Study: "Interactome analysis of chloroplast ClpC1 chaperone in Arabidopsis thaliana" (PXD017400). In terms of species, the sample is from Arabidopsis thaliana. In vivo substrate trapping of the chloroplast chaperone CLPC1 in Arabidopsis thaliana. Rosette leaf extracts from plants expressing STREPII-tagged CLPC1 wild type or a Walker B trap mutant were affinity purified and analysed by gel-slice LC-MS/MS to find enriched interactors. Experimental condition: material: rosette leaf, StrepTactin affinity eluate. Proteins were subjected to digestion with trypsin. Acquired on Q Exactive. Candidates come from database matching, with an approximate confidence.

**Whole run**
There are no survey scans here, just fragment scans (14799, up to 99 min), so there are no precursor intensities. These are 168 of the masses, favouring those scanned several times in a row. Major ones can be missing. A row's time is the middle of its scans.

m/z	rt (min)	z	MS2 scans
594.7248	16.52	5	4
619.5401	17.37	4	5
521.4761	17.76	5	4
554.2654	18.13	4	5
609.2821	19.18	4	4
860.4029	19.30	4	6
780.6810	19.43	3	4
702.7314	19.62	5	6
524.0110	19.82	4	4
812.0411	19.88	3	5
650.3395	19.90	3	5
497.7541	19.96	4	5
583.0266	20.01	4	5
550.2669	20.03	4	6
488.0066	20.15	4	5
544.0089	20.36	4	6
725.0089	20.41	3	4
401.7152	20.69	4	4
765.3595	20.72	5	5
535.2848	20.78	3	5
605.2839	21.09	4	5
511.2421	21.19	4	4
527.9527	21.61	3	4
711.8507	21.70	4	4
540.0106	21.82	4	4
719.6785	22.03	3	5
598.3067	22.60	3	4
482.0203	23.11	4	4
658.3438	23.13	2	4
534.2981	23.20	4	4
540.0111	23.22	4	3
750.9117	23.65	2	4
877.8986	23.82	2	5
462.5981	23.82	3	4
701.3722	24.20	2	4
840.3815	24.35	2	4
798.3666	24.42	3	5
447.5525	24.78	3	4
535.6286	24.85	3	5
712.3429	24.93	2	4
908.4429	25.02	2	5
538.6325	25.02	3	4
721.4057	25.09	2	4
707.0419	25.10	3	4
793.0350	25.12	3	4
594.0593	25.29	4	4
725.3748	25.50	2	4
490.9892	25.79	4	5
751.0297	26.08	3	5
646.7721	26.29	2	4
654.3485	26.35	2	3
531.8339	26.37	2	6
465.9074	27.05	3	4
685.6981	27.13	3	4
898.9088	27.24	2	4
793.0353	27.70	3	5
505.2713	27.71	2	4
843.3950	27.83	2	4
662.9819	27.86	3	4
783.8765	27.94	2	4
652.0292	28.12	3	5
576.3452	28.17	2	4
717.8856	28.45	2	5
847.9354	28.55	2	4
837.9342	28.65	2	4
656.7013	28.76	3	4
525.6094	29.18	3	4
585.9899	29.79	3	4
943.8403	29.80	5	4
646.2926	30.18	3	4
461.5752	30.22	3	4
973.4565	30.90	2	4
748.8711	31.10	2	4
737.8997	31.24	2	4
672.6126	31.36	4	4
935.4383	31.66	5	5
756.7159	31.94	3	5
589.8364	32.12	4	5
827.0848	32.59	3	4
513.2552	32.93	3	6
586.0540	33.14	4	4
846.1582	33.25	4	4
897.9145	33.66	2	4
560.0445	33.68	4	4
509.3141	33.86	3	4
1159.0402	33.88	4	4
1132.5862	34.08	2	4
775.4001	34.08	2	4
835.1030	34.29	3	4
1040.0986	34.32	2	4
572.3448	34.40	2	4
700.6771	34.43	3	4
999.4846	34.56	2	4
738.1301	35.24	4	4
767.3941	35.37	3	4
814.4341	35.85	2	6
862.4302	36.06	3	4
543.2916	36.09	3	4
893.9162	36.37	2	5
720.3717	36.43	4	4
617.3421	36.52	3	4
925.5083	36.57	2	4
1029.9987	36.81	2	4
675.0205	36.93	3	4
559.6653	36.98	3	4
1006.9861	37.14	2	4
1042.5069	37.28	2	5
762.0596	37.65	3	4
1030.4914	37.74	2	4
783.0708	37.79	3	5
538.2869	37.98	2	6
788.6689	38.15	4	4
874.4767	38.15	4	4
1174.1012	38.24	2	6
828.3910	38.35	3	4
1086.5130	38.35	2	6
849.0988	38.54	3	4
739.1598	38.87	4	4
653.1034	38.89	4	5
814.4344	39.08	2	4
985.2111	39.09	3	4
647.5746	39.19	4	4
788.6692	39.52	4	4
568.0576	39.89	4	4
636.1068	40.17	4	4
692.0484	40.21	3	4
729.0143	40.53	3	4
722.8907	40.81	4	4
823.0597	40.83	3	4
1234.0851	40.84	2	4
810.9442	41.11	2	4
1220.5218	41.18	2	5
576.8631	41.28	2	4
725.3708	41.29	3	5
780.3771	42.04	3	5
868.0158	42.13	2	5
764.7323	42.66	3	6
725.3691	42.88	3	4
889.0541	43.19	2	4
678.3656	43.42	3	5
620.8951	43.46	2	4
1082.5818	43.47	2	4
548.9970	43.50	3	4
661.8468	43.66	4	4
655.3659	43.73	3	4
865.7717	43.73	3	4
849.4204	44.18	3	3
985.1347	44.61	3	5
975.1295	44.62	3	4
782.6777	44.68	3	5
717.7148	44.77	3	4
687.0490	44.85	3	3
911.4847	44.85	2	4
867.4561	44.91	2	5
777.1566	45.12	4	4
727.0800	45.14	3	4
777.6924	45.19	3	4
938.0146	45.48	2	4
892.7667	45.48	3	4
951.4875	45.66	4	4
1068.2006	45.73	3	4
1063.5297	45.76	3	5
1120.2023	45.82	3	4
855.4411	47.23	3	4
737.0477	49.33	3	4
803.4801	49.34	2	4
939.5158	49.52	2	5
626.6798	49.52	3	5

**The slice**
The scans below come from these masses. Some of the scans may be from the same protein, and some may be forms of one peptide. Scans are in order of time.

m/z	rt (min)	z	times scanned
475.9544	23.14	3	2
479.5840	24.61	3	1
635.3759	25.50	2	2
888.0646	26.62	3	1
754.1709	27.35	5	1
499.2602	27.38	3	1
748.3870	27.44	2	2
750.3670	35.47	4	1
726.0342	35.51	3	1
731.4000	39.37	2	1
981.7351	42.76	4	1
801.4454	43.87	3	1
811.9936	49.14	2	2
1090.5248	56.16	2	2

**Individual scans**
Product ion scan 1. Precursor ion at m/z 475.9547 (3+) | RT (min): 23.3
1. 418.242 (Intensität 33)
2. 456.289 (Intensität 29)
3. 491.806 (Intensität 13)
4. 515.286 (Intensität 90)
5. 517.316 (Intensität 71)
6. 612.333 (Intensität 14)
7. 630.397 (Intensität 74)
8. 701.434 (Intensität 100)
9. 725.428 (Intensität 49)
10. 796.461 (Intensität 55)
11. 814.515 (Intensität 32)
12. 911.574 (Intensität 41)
Proposed sequence: KLSDAPLAIVDKR (0.99)
Source protein: Ribose-phosphate pyrophosphokinase 5, chloroplastic (PRS5, O64888) (or a close relative)
Ion assignments:
418.242,y3 +DKR
517.316,y4 +V
630.397,y5 +I
701.434,y6 +A
814.515,y7 +L
911.574,y8 +P
456.289,y8++
491.806,y9++ +A
515.286,b5
612.333,b6 +P
725.428,b7 +L
796.461,b8 +A

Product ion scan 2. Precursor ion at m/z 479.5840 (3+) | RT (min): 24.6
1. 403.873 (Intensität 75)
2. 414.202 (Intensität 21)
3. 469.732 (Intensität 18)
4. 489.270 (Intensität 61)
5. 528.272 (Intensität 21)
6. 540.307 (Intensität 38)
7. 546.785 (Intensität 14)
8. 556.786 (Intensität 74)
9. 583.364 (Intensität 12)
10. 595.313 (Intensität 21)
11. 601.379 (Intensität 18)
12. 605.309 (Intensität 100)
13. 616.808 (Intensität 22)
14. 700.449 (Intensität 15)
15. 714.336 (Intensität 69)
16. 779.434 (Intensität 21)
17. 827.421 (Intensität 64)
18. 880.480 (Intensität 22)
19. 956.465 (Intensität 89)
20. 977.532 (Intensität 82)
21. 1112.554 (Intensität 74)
Proposed sequence: NLPGVELC[+57.0215]HVE[+14.0157]R (0.70) / NLPGVELC[+57.0215]HVER[+14.0157] (0.15)
Source protein: Large ribosomal subunit protein uL4y (RPL4D, P49691) (or a close relative)
Ion assignments for the leading candidate:
714.336,y5
827.421,y6 +L
956.465,y7 +E
528.272,y8++ +V
1112.554,y9 +G
556.786,y9++
605.309,y10++ +P
403.873,y10+++
469.732,y7-H2O++

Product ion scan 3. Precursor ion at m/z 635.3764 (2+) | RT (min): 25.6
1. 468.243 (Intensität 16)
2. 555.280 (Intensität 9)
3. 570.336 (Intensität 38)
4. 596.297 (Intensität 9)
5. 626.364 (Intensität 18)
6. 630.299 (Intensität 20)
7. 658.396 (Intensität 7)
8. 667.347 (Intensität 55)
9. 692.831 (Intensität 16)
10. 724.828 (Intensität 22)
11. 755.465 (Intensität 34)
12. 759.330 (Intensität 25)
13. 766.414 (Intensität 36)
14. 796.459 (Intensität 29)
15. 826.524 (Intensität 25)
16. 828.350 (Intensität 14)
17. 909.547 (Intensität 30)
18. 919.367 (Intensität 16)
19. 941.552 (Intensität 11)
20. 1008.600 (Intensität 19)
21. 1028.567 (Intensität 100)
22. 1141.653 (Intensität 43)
Proposed sequence: KLSDAPLAIVDK (0.99)
Source protein: Ribose-phosphate pyrophosphokinase 5, chloroplastic (PRS5, O64888) (or a close relative)
Ion assignments:
755.465,y7
1028.567,y10 +SDA
1141.653,y11 +L
796.459,b8
909.547,b9 +I
1008.600,b10 +V
626.364,prec-H2O++

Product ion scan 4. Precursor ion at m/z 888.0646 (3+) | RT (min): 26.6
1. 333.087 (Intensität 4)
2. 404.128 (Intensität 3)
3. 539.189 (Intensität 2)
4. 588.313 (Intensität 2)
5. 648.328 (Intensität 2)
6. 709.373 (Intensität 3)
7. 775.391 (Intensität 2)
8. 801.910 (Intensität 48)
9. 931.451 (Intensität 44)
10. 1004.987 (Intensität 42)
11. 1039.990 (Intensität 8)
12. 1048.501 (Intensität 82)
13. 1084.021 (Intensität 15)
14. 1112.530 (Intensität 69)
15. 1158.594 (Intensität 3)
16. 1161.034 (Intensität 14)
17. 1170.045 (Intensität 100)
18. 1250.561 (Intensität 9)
Proposed sequence: YC[+57.0215]DGASFSGDGQNQAAQLQFRGER (0.90)
Source protein: Pectin acetylesterase 12 (PAE12, Q9SFF6)
Ion assignments:
709.373,y12++
801.910,y14++ +GQ
931.451,y17++ +SGD
1004.987,y18++ +F
1048.501,y19++ +S
1084.021,y20++ +A
1112.530,y21++ +G
1170.045,y22++ +D
775.391,y6-NH3
1158.594,y10-NH3
1039.990,y19-NH3++
1161.034,y22-H2O++
333.087,int C[+57.0215]DG

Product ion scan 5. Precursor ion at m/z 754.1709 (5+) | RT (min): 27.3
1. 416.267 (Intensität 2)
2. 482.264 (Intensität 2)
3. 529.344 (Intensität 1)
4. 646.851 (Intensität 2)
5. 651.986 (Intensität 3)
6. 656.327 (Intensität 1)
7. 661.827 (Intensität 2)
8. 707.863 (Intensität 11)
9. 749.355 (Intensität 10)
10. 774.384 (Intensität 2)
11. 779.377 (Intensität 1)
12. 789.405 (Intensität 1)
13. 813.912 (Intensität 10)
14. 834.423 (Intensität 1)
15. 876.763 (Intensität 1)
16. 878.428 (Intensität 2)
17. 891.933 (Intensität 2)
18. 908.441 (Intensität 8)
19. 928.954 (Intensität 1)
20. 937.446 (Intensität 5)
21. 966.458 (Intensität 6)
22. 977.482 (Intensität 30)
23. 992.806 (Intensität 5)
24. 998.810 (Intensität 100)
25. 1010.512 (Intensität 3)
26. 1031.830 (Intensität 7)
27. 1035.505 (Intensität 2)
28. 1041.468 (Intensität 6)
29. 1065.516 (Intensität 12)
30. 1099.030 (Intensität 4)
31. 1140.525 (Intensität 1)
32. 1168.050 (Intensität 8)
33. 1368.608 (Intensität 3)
Proposed sequence: SSVAEVTVPSSPYKHEDPTEPDSREEESPALGAIR (0.90)
Source protein: Brefeldin A-inhibited guanine nucleotide-exchange protein 5 (BIG5, F4IXW2)
Ion assignments:
416.267,y4
529.344,y5 +L
707.863,y13++
813.912,y15++ +PD
878.428,y16++ +E
928.954,y17++ +T
977.482,y18++ +P
651.986,y18+++
1168.050,y21++ +HED
908.441,y24+++ +PYK
937.446,y25+++ +S
966.458,y26+++ +S
998.810,y27+++ +P
1031.830,y28+++ +V
1065.516,y29+++ +T
656.327,b7-H2O

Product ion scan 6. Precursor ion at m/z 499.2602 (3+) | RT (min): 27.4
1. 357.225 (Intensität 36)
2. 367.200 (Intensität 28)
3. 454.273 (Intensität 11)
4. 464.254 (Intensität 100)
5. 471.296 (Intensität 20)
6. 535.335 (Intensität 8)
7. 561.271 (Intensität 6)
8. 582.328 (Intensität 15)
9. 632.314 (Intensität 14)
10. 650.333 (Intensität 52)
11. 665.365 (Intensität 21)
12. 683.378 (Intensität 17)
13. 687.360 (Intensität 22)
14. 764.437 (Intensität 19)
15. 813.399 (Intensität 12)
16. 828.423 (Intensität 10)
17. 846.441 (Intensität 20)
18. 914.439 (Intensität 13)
Proposed sequence: KDLPQTYWPYGK (0.99)
Source protein: GDSL esterase/lipase ESM1 (ESM1, Q9LJG3)
Ion assignments:
367.200,y3 +YGK
464.254,y4 +P
650.333,y5 +W
813.399,y6 +Y
914.439,y7 +T
454.273,b4
582.328,b5 +Q
683.378,b6 +T
846.441,b7 +Y
665.365,b6-H2O
828.423,b7-H2O

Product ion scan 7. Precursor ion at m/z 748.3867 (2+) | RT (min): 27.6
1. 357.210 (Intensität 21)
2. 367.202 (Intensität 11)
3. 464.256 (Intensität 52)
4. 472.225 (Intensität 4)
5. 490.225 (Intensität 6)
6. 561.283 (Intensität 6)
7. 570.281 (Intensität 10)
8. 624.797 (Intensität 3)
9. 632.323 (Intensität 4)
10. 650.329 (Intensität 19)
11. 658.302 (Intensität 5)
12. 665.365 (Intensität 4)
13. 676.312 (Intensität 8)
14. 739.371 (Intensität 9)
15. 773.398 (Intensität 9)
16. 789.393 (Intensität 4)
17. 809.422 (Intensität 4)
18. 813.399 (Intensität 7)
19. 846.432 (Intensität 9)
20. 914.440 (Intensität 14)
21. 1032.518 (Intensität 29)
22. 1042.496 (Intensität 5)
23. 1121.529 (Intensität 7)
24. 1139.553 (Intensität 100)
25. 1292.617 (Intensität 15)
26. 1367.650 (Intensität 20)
Same neutral mass as scan 6, at another charge and at about the same time. Shared peaks include scan 6's b7, y3, y4, y5, y6 and y7.
Proposed sequence: KDLPQTYWPYGK (0.99)
Source protein: GDSL esterase/lipase ESM1 (ESM1, Q9LJG3)
Ion assignments:
367.202,y3 +YGK
464.256,y4 +P
650.329,y5 +W
813.399,y6 +Y
914.440,y7 +T
1042.496,y8 +Q
1139.553,y9 +P
570.281,y9++
1367.650,y11 +DL
357.210,b3 +KDL
846.432,b7
1032.518,b8 +W
1292.617,b10 +PY
1121.529,y9-H2O
561.283,y9-H2O++
665.365,b6-H2O
739.371,prec-H2O++
676.312,int PQTYW

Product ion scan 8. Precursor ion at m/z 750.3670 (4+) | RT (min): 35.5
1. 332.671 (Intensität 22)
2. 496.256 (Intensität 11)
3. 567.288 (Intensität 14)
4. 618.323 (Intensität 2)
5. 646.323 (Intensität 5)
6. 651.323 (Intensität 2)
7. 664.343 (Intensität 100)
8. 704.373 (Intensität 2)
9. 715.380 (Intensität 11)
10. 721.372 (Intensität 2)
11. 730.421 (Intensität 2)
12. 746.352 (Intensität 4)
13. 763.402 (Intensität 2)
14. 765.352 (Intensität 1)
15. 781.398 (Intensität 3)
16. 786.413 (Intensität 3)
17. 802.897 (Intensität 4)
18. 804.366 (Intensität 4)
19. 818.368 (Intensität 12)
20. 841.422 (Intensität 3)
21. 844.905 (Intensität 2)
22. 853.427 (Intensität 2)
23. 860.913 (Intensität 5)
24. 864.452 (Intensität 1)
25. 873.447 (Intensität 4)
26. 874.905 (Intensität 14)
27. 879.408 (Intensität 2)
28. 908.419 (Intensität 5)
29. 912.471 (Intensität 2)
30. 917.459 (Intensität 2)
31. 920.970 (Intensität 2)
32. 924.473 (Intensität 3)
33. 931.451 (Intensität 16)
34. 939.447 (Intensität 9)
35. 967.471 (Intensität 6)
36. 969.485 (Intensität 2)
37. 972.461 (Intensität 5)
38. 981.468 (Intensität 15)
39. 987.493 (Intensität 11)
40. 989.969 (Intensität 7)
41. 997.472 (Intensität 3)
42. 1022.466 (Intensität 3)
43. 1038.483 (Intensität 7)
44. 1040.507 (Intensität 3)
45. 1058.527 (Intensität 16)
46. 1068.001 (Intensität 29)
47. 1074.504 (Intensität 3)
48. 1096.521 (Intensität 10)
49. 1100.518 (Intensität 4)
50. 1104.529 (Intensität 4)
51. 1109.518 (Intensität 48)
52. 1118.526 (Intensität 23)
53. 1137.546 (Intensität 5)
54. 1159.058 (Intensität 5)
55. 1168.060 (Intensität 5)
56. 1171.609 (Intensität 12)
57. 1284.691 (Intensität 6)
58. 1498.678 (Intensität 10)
Proposed sequence: AADPYKFDGGNSAGFHLLTGDTVPASFSR (0.90)
Source protein: Ribose-phosphate pyrophosphokinase 5, chloroplastic (PRS5, O64888)
Ion assignments:
496.256,y4
567.288,y5 +A
664.343,y6 +P
332.671,y6++
763.402,y7 +V
864.452,y8 +T
1137.546,y11 +TGD
646.323,b6
908.419,b8 +FD
1022.466,b10 +GG
1498.678,b15
818.368,b16++ +H
874.905,b17++ +L
931.451,b18++ +L
1068.001,b21++ +TGD
1118.526,b22++ +T
1168.060,b23++ +V
1109.518,b22-H2O++
1159.058,b23-H2O++
618.323,a6

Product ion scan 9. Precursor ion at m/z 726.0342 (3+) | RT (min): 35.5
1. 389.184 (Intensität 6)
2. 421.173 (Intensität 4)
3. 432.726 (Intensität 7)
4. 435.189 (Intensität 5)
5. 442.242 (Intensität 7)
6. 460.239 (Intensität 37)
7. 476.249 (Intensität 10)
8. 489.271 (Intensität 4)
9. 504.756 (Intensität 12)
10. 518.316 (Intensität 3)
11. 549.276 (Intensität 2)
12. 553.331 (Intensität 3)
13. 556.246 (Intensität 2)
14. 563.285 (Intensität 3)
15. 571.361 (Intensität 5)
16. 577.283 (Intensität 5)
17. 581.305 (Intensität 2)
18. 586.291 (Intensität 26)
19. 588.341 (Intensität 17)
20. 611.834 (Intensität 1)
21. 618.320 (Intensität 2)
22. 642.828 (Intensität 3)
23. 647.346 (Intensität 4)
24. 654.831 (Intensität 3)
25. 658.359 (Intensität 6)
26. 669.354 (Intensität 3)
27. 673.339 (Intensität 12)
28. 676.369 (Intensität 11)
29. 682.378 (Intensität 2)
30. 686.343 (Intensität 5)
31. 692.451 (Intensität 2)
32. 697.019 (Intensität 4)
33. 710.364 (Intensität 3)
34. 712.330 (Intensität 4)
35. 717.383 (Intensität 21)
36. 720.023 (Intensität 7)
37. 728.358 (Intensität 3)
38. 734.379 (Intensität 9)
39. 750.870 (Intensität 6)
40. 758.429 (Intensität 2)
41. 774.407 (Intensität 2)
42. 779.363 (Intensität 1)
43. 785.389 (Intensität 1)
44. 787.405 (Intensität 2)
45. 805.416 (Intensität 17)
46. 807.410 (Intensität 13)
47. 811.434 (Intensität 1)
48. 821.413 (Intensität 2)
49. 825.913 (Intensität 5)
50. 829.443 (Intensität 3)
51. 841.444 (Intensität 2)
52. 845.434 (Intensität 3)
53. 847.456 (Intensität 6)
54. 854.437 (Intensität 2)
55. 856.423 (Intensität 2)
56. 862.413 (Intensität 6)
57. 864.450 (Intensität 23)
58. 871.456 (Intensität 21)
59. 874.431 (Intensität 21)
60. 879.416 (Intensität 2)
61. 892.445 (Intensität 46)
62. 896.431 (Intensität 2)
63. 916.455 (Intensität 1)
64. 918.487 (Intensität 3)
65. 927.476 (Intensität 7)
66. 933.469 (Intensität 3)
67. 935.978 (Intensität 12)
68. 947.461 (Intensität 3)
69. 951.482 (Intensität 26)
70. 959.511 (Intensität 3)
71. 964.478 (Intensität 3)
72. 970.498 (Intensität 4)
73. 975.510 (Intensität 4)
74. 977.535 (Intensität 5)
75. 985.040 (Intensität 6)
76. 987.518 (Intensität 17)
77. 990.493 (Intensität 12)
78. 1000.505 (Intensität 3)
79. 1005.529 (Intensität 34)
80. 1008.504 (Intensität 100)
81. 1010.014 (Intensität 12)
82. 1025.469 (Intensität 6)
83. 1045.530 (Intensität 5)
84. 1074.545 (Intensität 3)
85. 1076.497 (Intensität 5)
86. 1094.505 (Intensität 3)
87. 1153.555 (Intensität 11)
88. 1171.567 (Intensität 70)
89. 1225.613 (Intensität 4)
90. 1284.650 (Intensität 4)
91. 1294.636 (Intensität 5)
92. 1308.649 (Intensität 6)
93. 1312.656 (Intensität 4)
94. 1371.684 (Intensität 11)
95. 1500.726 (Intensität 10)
Proposed sequence: SAFEKLESIYGSFEKPSEK (0.99)
Source protein: Large ribosomal subunit protein uL4y (RPL4D, P49691) (or a close relative)
Ion assignments:
460.239,y4
588.341,y5 +K
717.383,y6 +E
864.450,y7 +F
432.726,y7++
951.482,y8 +S
476.249,y8++
1008.504,y9 +G
504.756,y9++
1171.567,y10 +Y
586.291,y10++
1284.650,y11 +I
642.828,y11++
1371.684,y12 +S
686.343,y12++
1500.726,y13 +E
750.870,y13++
807.410,y14++ +L
871.456,y15++ +K
935.978,y16++ +E
697.019,y18+++ +AF
435.189,b4
563.285,b5 +K
676.369,b6 +L
805.416,b7 +E
892.445,b8 +S
1005.529,b9 +I
1225.613,b11 +YG
1312.656,b12 +S
933.469,y8-H2O
990.493,y9-H2O
1153.555,y10-H2O
577.283,y10-H2O++
1000.505,y17-H2O++
658.359,b6-H2O
787.405,b7-H2O
874.431,b8-H2O
987.518,b9-H2O
1294.636,b12-H2O
977.535,a9
421.173,int GSFE

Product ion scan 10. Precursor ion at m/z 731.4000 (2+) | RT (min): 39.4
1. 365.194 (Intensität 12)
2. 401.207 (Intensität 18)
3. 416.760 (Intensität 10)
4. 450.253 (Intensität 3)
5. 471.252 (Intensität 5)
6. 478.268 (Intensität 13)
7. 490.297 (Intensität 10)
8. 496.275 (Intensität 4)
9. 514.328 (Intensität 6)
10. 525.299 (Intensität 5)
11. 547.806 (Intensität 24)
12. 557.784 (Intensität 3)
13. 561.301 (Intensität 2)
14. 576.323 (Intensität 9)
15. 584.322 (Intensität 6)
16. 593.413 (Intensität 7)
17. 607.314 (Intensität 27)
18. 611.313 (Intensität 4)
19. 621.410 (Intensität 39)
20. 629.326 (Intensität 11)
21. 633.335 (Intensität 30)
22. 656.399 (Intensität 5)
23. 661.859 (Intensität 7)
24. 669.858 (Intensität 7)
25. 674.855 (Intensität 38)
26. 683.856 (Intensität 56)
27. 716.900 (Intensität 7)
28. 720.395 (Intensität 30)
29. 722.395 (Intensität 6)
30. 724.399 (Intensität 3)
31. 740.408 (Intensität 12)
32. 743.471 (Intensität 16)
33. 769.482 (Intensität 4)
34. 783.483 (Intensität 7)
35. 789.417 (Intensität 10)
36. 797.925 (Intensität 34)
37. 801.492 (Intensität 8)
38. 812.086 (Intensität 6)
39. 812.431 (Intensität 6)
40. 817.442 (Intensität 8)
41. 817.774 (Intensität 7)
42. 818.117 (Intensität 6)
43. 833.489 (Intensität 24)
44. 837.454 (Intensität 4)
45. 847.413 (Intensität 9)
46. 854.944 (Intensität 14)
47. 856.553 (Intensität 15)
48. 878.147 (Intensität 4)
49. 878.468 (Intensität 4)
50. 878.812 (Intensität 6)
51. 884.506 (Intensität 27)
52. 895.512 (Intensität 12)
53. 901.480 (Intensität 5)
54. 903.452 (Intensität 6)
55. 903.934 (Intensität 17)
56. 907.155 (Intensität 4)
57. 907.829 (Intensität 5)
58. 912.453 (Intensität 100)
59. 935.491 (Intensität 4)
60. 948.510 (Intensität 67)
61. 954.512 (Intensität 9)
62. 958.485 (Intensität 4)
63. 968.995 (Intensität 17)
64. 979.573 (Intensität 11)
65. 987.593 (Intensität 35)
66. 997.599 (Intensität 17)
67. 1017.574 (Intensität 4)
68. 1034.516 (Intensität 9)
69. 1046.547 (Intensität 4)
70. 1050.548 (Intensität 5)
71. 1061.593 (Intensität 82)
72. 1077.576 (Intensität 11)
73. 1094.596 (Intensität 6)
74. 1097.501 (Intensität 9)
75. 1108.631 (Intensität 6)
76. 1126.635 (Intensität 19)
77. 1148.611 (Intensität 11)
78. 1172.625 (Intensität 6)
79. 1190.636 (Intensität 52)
Proposed sequence: SALELDLLEIMSK (0.85)
Ion assignments:
478.268,y4
607.314,y5 +E
720.395,y6 +L
833.489,y7 +L
948.510,y8 +D
1061.593,y9 +L
1190.636,y10 +E
401.207,b4
629.326,b6 +LD
1172.625,y10-H2O
496.275,b5-H2O
611.313,b6-H2O
724.399,b7-H2O
722.395,prec-H2O++

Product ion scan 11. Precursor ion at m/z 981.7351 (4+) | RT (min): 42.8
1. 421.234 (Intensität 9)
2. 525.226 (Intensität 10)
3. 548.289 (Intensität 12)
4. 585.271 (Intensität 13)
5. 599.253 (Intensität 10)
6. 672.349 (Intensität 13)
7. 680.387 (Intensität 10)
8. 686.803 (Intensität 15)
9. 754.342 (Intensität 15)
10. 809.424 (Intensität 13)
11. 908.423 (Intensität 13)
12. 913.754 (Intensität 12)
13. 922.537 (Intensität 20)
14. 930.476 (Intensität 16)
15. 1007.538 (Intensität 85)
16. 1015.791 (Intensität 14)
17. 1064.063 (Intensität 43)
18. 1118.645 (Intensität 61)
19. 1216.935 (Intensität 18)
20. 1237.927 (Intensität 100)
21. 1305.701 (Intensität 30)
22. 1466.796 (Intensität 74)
Proposed sequence: VLAC[+57.0215]DLHSGQSM[+15.9949]GYFDIPVDHVYGQPVILDYLASK (0.90)
Source protein: Ribose-phosphate pyrophosphokinase 5, chloroplastic (PRS5, O64888)
Ion assignments:
809.424,y7
922.537,y8 +I
1118.645,y10 +PV
1466.796,y13 +YGQ
1007.538,y18++
1064.063,y19++ +I
1237.927,y33+++
672.349,b6
686.803,b13++

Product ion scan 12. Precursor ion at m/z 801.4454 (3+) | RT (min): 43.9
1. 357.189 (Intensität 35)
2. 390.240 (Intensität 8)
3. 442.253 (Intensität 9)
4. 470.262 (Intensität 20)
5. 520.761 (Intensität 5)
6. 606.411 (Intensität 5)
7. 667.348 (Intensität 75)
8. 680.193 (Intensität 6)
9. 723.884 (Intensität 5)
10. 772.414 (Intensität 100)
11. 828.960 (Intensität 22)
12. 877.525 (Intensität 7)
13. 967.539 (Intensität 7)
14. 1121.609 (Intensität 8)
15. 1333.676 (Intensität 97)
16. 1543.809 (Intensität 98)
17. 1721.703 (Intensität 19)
Proposed sequence: LDQLIYIPLPDEDSRLNIFK (0.90)
Source protein: Cell division control protein 48 homolog A (CDC48A, P54609) (or a close relative)
Ion assignments:
877.525,y7
1121.609,y9 +ED
1333.676,y11 +PD
667.348,y11++
723.884,y12++ +L
1543.809,y13 +P
772.414,y13++
828.960,y14++ +I
470.262,b4
390.240,y3-NH3

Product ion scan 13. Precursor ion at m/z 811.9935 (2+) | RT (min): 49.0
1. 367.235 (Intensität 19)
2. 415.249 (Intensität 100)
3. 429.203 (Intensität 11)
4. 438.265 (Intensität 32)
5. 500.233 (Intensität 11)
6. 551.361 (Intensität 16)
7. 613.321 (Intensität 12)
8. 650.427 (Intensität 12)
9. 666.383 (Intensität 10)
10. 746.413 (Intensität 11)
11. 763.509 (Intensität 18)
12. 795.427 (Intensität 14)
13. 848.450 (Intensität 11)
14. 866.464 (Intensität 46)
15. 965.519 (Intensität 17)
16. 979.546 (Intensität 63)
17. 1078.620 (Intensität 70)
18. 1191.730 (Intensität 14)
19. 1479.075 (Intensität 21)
Proposed sequence: unknown

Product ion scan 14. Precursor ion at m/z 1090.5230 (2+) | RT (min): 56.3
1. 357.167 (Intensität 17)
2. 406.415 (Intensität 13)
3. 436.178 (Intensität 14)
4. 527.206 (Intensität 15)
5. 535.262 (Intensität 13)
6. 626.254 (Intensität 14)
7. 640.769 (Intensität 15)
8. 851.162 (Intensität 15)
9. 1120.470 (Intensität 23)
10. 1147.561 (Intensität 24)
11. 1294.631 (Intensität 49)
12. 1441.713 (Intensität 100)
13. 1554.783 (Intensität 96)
Proposed sequence: [-17.0265]-QSAPC[+57.0215]VLFFDELDSIATQR (0.60)
Source protein: Cell division control protein 48 homolog A (CDC48A, P54609) (or a close relative), if the peptide is right
Ion assignments:
1147.561,y10
1294.631,y11 +F
1554.783,y13 +LF

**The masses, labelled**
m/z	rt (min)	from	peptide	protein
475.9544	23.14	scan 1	KLSDAPLAIVDKR	PRS5 (or a close relative)
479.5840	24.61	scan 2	NLPGVELC[+57.0215]HVE[+14.0157]R (site uncertain)	RPL4D (or a close relative)
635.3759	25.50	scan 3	KLSDAPLAIVDK	PRS5 (or a close relative)
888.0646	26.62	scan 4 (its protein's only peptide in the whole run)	YC[+57.0215]DGASFSGDGQNQAAQLQFRGER	PAE12 (rests on one peptide)
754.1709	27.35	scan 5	SSVAEVTVPSSPYKHEDPTEPDSREEESPALGAIR	BIG5
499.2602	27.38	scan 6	KDLPQTYWPYGK	ESM1
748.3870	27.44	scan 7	KDLPQTYWPYGK	ESM1
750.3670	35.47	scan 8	AADPYKFDGGNSAGFHLLTGDTVPASFSR	PRS5
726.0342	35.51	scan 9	SAFEKLESIYGSFEKPSEK	RPL4D (or a close relative)
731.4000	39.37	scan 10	SALELDLLEIMSK	-
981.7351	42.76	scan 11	VLAC[+57.0215]DLHSGQSM[+15.9949]GYFDIPVDHVYGQPVILDYLASK	PRS5
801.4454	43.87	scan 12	LDQLIYIPLPDEDSRLNIFK	CDC48A (or a close relative)
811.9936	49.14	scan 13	no label	-
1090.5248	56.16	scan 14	[-17.0265]-QSAPC[+57.0215]VLFFDELDSIATQR (uncertain)	CDC48A (or a close relative), if the peptide is right

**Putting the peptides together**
- Scans 1, 3, 8 and 11: 4 peptides of Ribose-phosphate pyrophosphokinase 5, chloroplastic (PRS5, O64888). These scans cover residues 36-64, 198-232 and 258-270 of its 394 residues. 2 of the peptides could also come from a close relative.
- Scans 2 and 9: 2 peptides of Large ribosomal subunit protein uL4y (RPL4D, P49691). These scans cover residues 230-241 and 262-280 of its 407 residues. Each could also come from a close relative.